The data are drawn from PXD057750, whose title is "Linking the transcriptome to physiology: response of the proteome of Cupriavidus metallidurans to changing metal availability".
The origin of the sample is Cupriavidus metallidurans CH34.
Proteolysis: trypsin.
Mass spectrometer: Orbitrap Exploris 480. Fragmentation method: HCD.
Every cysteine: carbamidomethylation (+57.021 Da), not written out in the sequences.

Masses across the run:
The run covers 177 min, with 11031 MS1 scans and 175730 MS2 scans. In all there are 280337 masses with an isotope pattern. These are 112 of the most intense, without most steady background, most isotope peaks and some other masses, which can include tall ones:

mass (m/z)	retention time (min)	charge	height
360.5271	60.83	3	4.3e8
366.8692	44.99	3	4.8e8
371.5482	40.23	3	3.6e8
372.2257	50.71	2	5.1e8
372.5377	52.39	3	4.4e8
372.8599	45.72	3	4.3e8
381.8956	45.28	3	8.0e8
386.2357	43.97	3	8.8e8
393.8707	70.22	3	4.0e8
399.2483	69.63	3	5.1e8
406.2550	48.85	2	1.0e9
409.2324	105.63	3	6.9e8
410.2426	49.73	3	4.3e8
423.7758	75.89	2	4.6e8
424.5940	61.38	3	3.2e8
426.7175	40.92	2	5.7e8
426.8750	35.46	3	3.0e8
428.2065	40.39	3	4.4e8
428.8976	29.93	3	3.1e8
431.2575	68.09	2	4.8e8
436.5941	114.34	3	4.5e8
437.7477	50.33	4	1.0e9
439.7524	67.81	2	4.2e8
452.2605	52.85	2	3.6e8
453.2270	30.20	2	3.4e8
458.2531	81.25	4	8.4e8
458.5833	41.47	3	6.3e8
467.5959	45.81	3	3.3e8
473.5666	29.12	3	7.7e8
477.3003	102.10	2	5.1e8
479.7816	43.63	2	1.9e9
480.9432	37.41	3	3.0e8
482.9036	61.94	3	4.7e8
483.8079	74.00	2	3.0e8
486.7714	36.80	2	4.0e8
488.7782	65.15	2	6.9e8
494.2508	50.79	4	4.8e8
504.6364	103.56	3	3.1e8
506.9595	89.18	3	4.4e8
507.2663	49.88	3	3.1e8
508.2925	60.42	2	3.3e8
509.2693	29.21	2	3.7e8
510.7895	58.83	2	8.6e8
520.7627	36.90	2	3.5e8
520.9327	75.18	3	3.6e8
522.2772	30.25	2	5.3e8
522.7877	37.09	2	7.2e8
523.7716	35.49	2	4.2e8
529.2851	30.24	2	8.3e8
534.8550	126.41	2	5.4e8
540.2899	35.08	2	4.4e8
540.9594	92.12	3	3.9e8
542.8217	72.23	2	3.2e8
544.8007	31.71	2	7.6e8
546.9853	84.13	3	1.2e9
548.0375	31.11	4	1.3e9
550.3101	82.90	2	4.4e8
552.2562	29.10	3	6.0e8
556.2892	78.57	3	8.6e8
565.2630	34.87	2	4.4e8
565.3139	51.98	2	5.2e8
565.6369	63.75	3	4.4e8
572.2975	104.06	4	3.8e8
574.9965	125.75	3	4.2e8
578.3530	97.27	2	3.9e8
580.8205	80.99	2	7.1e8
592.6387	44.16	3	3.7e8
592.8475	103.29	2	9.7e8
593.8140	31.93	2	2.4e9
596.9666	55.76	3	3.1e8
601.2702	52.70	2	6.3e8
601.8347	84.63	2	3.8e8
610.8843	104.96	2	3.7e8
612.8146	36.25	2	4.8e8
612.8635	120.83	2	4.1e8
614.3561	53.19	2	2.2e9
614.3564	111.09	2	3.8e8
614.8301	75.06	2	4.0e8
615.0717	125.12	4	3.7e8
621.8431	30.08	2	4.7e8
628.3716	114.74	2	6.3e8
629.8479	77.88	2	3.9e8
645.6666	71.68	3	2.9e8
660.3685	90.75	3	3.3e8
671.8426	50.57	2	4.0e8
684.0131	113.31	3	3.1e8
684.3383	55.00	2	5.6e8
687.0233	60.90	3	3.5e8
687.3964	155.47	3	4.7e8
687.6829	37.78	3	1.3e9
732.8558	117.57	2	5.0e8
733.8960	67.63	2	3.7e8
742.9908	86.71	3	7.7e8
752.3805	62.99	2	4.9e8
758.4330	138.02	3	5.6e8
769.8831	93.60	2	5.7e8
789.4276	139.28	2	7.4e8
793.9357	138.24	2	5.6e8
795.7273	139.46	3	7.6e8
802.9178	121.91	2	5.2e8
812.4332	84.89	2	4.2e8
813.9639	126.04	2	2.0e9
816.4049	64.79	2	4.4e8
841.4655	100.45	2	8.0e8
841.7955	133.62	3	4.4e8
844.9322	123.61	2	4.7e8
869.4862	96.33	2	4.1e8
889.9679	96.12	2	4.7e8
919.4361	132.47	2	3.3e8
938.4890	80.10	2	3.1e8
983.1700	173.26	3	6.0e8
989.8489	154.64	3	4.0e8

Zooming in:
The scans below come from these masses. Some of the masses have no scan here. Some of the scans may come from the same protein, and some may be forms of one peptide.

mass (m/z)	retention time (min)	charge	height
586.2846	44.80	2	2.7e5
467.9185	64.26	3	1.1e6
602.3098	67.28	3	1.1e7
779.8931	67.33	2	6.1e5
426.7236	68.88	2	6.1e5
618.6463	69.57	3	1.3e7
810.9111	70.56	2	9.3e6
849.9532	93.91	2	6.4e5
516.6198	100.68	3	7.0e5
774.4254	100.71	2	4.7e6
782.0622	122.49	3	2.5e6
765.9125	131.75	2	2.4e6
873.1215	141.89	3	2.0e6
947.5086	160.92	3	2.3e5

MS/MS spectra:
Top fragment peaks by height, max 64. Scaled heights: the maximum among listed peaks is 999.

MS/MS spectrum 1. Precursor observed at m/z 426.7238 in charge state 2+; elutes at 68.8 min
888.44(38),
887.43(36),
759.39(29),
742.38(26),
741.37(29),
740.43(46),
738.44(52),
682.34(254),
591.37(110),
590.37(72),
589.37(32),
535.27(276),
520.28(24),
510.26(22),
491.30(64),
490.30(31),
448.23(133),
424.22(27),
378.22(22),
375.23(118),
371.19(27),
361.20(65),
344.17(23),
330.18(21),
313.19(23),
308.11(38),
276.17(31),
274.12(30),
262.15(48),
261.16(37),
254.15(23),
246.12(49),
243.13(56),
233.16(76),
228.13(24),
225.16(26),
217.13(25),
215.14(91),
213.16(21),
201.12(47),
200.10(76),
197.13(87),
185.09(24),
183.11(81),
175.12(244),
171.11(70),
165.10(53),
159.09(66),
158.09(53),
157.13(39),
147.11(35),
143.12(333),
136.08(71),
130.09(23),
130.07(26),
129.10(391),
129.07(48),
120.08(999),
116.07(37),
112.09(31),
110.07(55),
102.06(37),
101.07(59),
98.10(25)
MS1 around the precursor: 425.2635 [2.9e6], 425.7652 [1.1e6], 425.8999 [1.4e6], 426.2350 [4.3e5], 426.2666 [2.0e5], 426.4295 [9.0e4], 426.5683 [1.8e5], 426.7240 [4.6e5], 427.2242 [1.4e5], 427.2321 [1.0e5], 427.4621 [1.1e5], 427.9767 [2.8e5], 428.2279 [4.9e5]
What each peak is:
y1 +R 175.12
y3 +LS 375.23
y4 +C 535.27
y5 +F 682.34
b2 +GL 171.11
y1-NH3 158.09
a2 143.12
int LS-H2O 183.11
int LS 201.12
int LF-CO 233.16
int LF 261.16
int FC 308.11
immonium R-NH3 112.09
immonium F 120.08
First choice: GLFCLSR (98%)
From: citrate synthase (unknown stereospecificity) (gltA2, Q1LFR5)

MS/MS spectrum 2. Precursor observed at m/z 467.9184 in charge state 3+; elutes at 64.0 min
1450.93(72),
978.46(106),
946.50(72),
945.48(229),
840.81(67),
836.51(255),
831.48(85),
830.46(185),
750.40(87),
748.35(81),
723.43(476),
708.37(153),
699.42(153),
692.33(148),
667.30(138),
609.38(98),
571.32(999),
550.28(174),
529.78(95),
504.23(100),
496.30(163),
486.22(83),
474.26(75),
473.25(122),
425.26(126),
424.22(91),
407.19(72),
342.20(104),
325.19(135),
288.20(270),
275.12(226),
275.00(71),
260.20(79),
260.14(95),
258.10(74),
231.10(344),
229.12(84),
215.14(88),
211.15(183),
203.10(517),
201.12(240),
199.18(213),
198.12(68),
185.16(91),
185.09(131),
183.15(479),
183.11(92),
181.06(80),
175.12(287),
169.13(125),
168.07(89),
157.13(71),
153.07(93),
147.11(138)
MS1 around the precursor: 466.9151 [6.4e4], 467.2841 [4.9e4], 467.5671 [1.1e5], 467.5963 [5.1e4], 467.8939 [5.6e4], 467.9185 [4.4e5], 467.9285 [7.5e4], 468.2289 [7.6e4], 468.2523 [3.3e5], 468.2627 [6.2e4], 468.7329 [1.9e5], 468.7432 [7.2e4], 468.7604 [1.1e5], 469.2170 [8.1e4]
What each peak is:
y1 +R 175.12
y2 +I 288.20
y5 +PGE 571.32
y6 +K 699.42
y7 +M 830.46
y8 +D 945.48
y8 2+ 473.25
y9 2+ +I 529.78
b2 +TE 231.10
a2 203.10
int IID 342.20
First choice: TEIIDMKPGEIR (99%)
From: citrate synthase (unknown stereospecificity) (gltA2, Q1LFR5)

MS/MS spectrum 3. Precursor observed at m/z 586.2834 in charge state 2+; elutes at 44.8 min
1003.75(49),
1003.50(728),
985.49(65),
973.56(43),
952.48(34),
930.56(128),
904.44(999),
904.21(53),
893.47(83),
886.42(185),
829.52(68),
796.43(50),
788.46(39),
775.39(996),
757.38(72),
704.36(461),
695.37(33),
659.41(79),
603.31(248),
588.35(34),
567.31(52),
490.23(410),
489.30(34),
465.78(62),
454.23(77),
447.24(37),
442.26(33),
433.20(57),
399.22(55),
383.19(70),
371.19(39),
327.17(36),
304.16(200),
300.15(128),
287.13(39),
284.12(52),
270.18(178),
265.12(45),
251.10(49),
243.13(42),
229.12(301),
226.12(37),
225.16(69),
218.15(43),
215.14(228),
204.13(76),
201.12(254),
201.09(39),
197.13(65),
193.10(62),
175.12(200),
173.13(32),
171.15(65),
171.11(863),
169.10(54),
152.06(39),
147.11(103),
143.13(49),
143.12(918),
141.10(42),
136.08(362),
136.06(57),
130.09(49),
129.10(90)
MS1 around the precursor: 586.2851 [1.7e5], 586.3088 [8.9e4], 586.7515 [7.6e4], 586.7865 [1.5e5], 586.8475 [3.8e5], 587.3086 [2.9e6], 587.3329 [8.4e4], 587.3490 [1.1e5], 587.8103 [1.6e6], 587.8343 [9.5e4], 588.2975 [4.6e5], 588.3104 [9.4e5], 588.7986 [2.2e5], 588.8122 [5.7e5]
What each peak is:
y1 +K 147.11
y2 +G 204.13
y4 +SY 454.23
y5 +I 567.31
y6 +Q 695.37
y7 +T 796.43
y8 +P 893.47
y8 2+ 447.24
y1-H2O 129.10
y1-NH3 130.09
a2 251.10
immonium Y 136.08
First choice: YDPTQISYGK (90%)
From: Peptide methionine sulfoxide reductase MsrA (msrA, Q1LP71)

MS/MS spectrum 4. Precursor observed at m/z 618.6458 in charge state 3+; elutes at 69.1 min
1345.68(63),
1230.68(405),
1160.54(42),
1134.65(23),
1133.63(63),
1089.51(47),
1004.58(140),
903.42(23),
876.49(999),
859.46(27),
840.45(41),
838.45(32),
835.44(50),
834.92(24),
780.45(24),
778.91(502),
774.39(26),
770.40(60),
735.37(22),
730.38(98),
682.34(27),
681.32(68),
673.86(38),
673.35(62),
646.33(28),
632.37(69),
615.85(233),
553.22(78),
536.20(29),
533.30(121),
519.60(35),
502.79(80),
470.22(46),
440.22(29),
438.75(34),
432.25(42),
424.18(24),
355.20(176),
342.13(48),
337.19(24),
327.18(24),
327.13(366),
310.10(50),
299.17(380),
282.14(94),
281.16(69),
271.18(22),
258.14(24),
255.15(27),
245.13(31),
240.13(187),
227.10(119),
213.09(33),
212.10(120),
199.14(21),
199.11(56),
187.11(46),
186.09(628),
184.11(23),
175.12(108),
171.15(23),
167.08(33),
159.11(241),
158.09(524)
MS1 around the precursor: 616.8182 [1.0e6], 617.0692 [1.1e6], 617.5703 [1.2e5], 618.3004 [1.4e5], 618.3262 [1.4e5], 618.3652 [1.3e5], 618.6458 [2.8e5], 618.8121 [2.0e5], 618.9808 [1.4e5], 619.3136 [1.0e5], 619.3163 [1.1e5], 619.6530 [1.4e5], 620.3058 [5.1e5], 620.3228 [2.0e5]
What each peak is:
y1 +R 175.12
y6 646.33
y7 +Q 774.39
y8 +E 903.42
y9 +W 1089.51
y10 +A 1160.54
b2 +SV 187.11
y1-NH3 158.09
a2 159.11
First choice: SVGILSHAWEQTQQGGR (90%)
From: citrate synthase (unknown stereospecificity) (gltA2, Q1LFR5)
Probable co-eluting peptide: NAIPNDPEKPFVTSGIR/3 at m/z 618.99, with b2 186.09, b3 299.17, y4 432.25, y5 533.30, y6 632.37, y8 876.49, y9 1004.58, y10 1133.63, y11 1230.68

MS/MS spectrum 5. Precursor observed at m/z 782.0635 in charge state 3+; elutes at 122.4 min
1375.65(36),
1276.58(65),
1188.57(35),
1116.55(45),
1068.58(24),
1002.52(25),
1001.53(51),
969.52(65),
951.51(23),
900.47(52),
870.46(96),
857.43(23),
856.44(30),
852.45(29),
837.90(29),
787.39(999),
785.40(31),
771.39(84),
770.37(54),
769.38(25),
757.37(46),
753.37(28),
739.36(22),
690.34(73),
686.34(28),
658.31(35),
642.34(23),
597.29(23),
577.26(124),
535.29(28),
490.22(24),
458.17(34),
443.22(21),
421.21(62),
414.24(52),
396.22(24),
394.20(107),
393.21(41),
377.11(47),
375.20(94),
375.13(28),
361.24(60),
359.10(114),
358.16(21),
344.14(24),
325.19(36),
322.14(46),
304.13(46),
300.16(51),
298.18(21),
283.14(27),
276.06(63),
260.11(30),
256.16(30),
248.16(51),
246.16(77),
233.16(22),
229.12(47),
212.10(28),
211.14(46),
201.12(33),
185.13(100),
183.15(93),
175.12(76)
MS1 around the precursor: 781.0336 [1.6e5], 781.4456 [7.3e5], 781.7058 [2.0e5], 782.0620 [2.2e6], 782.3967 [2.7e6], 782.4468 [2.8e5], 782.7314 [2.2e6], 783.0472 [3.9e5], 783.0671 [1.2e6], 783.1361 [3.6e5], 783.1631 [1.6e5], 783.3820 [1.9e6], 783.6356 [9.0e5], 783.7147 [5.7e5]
What each peak is:
y1 +R 175.12
y2 +A 246.16
y3 +E 375.20
y5 +SD 577.26
y6 +L 690.34
y7 +P 787.39
y7 2+ 394.20
y8 +I 900.47
y9 +T 1001.53
y10 +D 1116.55
y11 +C 1276.58
y12 +V 1375.65
b2 +IA 185.13
b3 +A 256.16
b5 +SA 414.24
b7 +LD 642.34
b8 +E 771.39
b9 +V 870.46
b10 +V 969.52
y7-H2O 769.38
y7-NH3 770.37
b4-H2O 325.19
b5-H2O 396.22
b8-H2O 753.37
b9-H2O 852.45
b10-H2O 951.51
int IP-CO 183.15
int LS 201.12
int IP 211.14
int LD 229.12
int VC 260.11
int CD 276.06
int PLS 298.18
int ALD 300.16
int DEV 344.14
int LDE 358.16
int CDT-H2O 359.10
int VCD 375.13
int CDT 377.11
int DEVV 443.22
First choice: IAASALDEVVVCDTIPLSDEAR (99%)
From: Ribose-phosphate pyrophosphokinase (prs, Q1LRQ1)

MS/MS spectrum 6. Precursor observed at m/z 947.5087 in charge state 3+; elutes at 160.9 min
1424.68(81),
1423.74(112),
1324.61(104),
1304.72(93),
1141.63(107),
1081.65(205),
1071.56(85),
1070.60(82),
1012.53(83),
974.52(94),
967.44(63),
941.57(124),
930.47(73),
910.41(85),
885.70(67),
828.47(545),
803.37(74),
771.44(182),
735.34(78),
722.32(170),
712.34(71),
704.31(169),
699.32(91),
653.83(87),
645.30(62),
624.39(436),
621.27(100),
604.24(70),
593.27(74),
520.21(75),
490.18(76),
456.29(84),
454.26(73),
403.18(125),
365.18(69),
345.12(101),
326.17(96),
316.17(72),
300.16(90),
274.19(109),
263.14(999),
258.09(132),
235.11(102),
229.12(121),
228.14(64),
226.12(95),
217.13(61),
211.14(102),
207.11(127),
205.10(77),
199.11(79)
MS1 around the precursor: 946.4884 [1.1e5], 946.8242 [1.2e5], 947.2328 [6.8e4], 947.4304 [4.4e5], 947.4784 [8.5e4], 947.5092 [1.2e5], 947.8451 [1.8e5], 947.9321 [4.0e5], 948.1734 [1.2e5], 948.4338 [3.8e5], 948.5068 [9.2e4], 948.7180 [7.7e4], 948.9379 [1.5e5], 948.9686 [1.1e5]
What each peak is:
y4 456.29
y6 +PA 624.39
y7 +F 771.44
y8 +G 828.47
y9 +L 941.57
y10 +E 1070.60
y11 +A 1141.63
y12 +Y 1304.72
b4 454.26
b14 1423.74
y21-NH3 2+ 1071.56
b2-H2O 226.12
b13-H2O 2+ 653.83
int FPA 316.17
First choice: DKPIPMNIDGATAVIYAELGFPAPLAR (90%)
From: citrate synthase (unknown stereospecificity) (gltA2, Q1LFR5)

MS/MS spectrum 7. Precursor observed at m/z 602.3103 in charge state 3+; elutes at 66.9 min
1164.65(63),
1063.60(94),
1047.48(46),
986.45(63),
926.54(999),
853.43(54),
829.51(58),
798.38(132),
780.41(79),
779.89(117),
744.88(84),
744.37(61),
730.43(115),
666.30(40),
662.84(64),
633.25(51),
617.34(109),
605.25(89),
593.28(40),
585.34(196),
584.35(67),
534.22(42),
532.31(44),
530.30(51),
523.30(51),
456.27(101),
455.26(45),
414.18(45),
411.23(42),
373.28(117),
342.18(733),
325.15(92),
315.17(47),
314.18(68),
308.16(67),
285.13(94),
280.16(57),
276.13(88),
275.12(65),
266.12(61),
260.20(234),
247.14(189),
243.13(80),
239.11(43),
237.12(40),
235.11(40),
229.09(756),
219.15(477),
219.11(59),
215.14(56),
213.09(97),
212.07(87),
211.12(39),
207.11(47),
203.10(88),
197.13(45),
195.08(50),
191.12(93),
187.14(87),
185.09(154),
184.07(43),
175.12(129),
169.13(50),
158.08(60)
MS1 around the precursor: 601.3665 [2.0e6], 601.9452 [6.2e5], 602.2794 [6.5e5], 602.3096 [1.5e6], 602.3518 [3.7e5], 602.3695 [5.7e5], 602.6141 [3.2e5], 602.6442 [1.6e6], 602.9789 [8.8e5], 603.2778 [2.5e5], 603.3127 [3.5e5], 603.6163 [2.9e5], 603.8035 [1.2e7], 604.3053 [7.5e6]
What each peak is:
y1 +R 175.12
y6 530.30
y7 +S 617.34
y8 +L 730.43
y10 +PV 926.54
y11 +H 1063.60
y11 2+ 532.31
y12 +T 1164.65
y13 2+ +C 662.84
y14 2+ +Y 744.37
y15 2+ +A 779.89
y16 2+ +F 853.43
b2 +VF 247.14
y10-NH3 2+ 455.26
y11-H2O 2+ 523.30
a2 219.15
y14 2+ isotope 744.88
First choice: VFAYCTHPVLSGGAVAR (99%)
From: Ribose-phosphate pyrophosphokinase (prs, Q1LRQ1)

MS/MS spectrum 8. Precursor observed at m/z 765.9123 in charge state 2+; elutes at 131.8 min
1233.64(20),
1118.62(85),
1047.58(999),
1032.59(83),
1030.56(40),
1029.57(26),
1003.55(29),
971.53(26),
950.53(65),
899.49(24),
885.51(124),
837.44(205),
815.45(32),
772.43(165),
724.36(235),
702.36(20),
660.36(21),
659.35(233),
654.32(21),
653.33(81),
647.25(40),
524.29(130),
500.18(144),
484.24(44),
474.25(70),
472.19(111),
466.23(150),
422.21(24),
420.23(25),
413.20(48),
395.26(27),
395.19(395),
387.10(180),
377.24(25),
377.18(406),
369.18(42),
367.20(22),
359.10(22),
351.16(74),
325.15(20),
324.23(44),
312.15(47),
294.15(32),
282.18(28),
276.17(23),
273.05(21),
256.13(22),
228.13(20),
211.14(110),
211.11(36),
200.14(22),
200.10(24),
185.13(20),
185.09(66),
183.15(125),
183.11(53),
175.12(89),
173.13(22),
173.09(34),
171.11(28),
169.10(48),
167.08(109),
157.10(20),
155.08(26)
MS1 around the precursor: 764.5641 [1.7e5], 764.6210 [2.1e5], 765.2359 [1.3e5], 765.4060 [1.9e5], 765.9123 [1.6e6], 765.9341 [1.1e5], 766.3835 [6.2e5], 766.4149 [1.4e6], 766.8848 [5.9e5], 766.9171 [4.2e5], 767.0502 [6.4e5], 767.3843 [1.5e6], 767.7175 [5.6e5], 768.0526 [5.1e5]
What each peak is:
y1 +R 175.12
y2 +T 276.17
y4 +TF 524.29
y5 +E 653.33
y6 +A 724.36
y7 +L 837.44
y8 +L 950.53
y9 +P 1047.58
y10 +A 1118.62
b2 +[Gln->pyro-Glu]-QV 211.11
b3 +T 312.15
b4 +T 413.20
b5 +A 484.24
y9-H2O 1029.57
y9-NH3 1030.56
b3-H2O 294.15
b4-H2O 395.19
b5-H2O 466.23
a2 183.11
int TA-H2O 155.08
int AP 169.10
int TA 173.09
int PL-CO 183.15
int LA 185.13
int PL 211.14
int APL 282.18
int PLL 324.23
First choice: [Gln->pyro-Glu]-QVTTAPLLAETFTR (99%)
From: Ribose-phosphate pyrophosphokinase (prs, Q1LRQ1)

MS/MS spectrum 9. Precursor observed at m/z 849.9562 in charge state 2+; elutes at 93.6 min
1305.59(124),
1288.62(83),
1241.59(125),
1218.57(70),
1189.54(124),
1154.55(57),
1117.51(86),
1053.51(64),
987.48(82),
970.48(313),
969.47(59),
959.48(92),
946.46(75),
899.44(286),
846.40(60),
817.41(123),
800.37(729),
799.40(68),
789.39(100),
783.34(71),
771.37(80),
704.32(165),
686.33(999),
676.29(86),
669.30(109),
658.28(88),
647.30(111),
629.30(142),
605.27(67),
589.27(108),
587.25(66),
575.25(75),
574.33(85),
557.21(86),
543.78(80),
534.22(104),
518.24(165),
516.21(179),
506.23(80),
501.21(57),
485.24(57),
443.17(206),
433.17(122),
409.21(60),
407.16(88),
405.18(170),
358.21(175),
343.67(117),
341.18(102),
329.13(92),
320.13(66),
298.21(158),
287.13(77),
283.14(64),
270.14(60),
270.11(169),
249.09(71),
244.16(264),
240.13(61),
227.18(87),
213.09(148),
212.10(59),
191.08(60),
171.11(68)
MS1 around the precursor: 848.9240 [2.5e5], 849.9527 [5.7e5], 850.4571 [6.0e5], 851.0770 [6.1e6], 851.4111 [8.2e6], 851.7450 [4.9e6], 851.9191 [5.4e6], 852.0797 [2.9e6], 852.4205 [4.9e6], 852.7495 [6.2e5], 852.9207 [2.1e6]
What each peak is:
y6 574.33
y10 946.46
y12 +DQ 1189.54
y13 +V 1288.62
b2 +LL 227.18
b3 +A 298.21
First choice: LLALVDQAADDGVVSGR (90%)
From: citrate synthase (unknown stereospecificity) (gltA2, Q1LFR5)

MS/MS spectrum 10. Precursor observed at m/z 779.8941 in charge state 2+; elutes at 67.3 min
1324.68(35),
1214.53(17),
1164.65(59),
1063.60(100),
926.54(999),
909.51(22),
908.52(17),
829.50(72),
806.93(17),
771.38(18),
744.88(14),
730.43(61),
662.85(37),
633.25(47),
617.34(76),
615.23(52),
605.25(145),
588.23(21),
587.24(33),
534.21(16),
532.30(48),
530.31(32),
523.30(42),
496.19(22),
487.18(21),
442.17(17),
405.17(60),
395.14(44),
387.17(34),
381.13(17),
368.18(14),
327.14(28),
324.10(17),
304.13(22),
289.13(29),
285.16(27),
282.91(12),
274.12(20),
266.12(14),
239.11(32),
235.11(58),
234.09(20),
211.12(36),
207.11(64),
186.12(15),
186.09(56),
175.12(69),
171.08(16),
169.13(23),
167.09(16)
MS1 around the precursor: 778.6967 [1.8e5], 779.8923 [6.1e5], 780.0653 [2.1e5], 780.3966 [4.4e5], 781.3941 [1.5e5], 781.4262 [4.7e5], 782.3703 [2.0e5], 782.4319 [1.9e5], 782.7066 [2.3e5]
Relative to scan 7, the neutral mass is about 246.14 Da lighter. Shared peaks include scan 7's y6, y7, y8, y10, y11, y11 2+, y12 and y13 2+.
What each peak is:
y1 +R 175.12
y6 530.31
y7 +S 617.34
y8 +L 730.43
y9 +V 829.50
y10 +P 926.54
y11 +H 1063.60
y11 2+ 532.30
y12 +T 1164.65
y13 +C 1324.68
y13 2+ 662.85
b2 +AY 235.11
b3 +C 395.14
b4 +T 496.19
b5 +H 633.25
y10-H2O 908.52
y10-NH3 909.51
y11-H2O 2+ 523.30
b5-H2O 615.23
a2 207.11
a5 605.25
p-NH3 2+ 771.38
int GGA 186.09
int TH-CO 211.12
int TH 239.11
int GGAV 285.16
int YC 324.10
First choice: AYCTHPVLSGGAVAR (99%)
From: Ribose-phosphate pyrophosphokinase (prs, Q1LRQ1)

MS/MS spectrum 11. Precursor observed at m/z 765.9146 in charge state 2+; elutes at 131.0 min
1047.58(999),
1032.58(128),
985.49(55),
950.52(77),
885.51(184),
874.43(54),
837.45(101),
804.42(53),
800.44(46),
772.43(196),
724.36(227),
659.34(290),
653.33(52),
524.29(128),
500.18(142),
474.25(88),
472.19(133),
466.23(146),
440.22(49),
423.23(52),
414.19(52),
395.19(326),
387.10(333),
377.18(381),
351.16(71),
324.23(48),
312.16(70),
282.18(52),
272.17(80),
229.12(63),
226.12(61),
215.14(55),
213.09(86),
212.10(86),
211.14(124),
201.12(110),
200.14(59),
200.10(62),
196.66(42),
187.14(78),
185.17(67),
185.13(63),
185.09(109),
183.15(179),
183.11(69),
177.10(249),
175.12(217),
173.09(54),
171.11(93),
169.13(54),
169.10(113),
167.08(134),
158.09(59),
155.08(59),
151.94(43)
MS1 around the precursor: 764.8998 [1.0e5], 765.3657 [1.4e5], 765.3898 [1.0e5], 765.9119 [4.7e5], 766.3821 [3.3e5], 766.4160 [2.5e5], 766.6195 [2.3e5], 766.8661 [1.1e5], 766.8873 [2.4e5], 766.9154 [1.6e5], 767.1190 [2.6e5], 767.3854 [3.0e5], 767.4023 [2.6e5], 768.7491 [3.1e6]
The same precursor as scan 8. The peaks in common include that scan's b3, y1, y4, y5, y6, y7, y8 and y9.
What each peak is:
y1 +R 175.12
y3 +FT 423.23
y4 +T 524.29
y5 +E 653.33
y6 +A 724.36
y7 +L 837.45
y8 +L 950.52
y9 +P 1047.58
b3 +[Gln->pyro-Glu]-QVT 312.16
y1-NH3 158.09
b4-H2O 395.19
b5-H2O 466.23
a2 183.11
int APL 282.18
int PLL 324.23
First choice: [Gln->pyro-Glu]-QVTTAPLLAETFTR (99%)
From: Ribose-phosphate pyrophosphokinase (prs, Q1LRQ1)

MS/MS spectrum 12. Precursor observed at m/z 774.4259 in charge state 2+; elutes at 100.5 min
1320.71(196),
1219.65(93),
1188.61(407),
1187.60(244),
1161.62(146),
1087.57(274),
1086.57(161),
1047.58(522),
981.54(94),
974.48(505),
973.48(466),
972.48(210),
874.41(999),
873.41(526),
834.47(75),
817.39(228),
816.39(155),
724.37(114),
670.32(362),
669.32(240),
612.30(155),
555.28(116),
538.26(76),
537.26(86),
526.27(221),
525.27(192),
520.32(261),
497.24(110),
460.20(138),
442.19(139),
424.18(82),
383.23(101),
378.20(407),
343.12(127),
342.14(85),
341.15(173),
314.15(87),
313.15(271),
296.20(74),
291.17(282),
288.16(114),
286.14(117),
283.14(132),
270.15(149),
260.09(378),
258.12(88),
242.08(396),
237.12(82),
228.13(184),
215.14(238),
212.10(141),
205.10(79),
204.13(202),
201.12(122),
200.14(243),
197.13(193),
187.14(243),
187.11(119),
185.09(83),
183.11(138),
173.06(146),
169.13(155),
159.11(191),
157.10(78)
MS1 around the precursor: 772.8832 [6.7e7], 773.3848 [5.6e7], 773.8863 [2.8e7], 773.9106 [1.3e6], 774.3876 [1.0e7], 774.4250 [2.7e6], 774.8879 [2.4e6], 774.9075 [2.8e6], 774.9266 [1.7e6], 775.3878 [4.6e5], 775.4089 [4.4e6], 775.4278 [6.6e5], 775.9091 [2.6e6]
Compared with scan 8, this peptide measures about 17.03 Da heavier. The peaks in common include that scan's y6 and y9. Moved by the same mass: scan 8's b2 to 228.13.
What each peak is:
y6 724.37
y9 +PLL 1047.58
y11 +TA 1219.65
y12 +T 1320.71
b2 +QV 228.13
a2 200.14
First choice: QVTTAPLLAETFTR (90%)
From: Ribose-phosphate pyrophosphokinase (prs, Q1LRQ1)

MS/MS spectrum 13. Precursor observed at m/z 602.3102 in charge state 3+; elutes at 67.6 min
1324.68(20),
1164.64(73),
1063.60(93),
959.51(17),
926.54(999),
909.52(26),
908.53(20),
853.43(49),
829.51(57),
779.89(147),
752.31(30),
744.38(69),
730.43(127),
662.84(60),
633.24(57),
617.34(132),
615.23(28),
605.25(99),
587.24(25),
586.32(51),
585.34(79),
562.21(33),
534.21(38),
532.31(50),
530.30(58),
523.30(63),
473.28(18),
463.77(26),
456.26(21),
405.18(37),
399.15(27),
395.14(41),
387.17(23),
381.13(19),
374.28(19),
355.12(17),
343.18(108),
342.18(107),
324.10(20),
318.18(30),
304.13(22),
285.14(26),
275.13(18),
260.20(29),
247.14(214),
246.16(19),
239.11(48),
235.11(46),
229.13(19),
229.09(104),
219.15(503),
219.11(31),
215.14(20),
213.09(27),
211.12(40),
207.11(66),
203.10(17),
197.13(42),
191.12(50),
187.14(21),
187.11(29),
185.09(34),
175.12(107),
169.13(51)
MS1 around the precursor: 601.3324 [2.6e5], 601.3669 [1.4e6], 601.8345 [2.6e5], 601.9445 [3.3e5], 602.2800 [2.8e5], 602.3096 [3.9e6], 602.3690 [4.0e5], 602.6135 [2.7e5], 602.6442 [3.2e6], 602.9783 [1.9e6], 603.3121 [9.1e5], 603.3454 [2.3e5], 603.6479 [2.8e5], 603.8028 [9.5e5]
The same precursor as scan 7. Shared peaks include that scan's y10, y11, y11 2+, y12, y13 2+, y14 2+, y15 2+ and y16 2+.
What each peak is:
y1 +R 175.12
y2 +A 246.16
y5 +GAV 473.28
y6 +G 530.30
y7 +S 617.34
y8 +L 730.43
y10 +PV 926.54
y10 2+ 463.77
y11 +H 1063.60
y11 2+ 532.31
y12 +T 1164.64
y13 +C 1324.68
y13 2+ 662.84
y14 2+ +Y 744.38
y15 2+ +A 779.89
y16 2+ +F 853.43
b2 +VF 247.14
b3 +A 318.18
y2-NH3 229.13
y5-NH3 456.26
y10-H2O 908.53
y10-NH3 909.52
y11-H2O 2+ 523.30
a2 219.15
int PV-CO 169.13
int FA-CO 191.12
int PV 197.13
int AY-CO 207.11
int TH-CO 211.12
int FA 219.11
int AY 235.11
int TH 239.11
int YC 324.10
int CTH-H2O 381.13
int AYC 395.14
int CTH 399.15
int YCTH 562.21
First choice: VFAYCTHPVLSGGAVAR (99%)
From: Ribose-phosphate pyrophosphokinase (prs, Q1LRQ1)

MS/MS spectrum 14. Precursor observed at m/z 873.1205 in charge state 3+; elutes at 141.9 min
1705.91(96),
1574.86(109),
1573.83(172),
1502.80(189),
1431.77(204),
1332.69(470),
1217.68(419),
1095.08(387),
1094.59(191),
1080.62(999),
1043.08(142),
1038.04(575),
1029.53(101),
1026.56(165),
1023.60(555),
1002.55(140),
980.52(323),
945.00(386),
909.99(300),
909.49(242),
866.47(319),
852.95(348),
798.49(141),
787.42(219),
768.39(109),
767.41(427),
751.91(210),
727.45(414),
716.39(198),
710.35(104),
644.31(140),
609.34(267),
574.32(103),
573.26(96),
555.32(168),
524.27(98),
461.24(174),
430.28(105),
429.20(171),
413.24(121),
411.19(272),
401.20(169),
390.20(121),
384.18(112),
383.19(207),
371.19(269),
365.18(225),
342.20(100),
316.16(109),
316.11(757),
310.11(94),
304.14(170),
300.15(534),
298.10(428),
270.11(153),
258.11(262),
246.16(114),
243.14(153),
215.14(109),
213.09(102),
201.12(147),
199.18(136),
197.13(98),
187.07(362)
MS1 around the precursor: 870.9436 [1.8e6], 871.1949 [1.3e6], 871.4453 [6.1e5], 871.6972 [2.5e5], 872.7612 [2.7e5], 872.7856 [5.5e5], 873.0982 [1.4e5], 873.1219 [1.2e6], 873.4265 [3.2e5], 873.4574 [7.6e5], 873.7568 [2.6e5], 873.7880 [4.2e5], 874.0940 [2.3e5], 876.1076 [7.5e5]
What each peak is:
y2 +AR 246.16
y4 +AI 430.28
y7 +PSI 727.45
y8 +A 798.49
y10 +PQ 1023.60
y11 +G 1080.62
y12 +H 1217.68
y12 2+ 609.34
y13 +D 1332.69
y14 +V 1431.77
y14 2+ 716.39
y15 +A 1502.80
y15 2+ 751.91
y16 +A 1573.83
y16 2+ 787.42
y17 2+ +M 852.95
y18 2+ +L 909.49
y19 2+ +A 945.00
y20 2+ +A 980.52
y21 2+ +D 1038.04
y22 2+ +L 1094.59
b2 +EG 187.07
b3 +E 316.11
b4 +L 429.20
y4-NH3 413.24
y21-NH3 2+ 1029.53
b3-H2O 298.10
b4-H2O 411.19
b5-H2O 524.27
b7-H2O 710.35
a4 401.20
int SI 201.12
int EL-CO 215.14
int EL 243.14
int DAA 258.11
int GEL 300.15
int LLD 342.20
int LDAA 371.19
y18 2+ isotope 909.99
y22 2+ isotope 1095.08
First choice: EGELLDAALMAAVDHGPQAPSIAIAR via the M+1 peak (99%)
From: citrate synthase (unknown stereospecificity) (gltA2, Q1LFR5)

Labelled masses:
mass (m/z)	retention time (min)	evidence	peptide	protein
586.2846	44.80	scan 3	YDPTQISYGK	msrA
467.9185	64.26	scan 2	TEIIDMKPGEIR	gltA2
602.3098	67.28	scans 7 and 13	VFAYCTHPVLSGGAVAR	prs
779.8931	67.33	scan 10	AYCTHPVLSGGAVAR	prs
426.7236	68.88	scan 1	GLFCLSR	gltA2
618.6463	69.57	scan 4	SVGILSHAWEQTQQGGR	gltA2
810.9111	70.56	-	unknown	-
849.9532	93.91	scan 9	LLALVDQAADDGVVSGR	gltA2
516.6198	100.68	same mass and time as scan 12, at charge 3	QVTTAPLLAETFTR	prs
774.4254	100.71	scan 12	QVTTAPLLAETFTR	prs
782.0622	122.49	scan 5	IAASALDEVVVCDTIPLSDEAR	prs
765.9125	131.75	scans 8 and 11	[Gln->pyro-Glu]-QVTTAPLLAETFTR	prs
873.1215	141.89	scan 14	EGELLDAALMAAVDHGPQAPSIAIAR via the M+1 peak	gltA2
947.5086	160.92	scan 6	DKPIPMNIDGATAVIYAELGFPAPLAR	gltA2

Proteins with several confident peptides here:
- Scans 1, 2, 4, 6, 9 and 14: 6 peptides of citrate synthase (unknown stereospecificity) (gltA2, Q1LFR5). These scans cover residues 21-32, 64-89, 173-189 and 206-256 of its 284 residues.
- Scans 5, 7, 8, 10, 11, 12 and 13: 4 peptides of Ribose-phosphate pyrophosphokinase (prs, Q1LRQ1). These scans cover residues 245-283 and 290-303 of its 317 residues.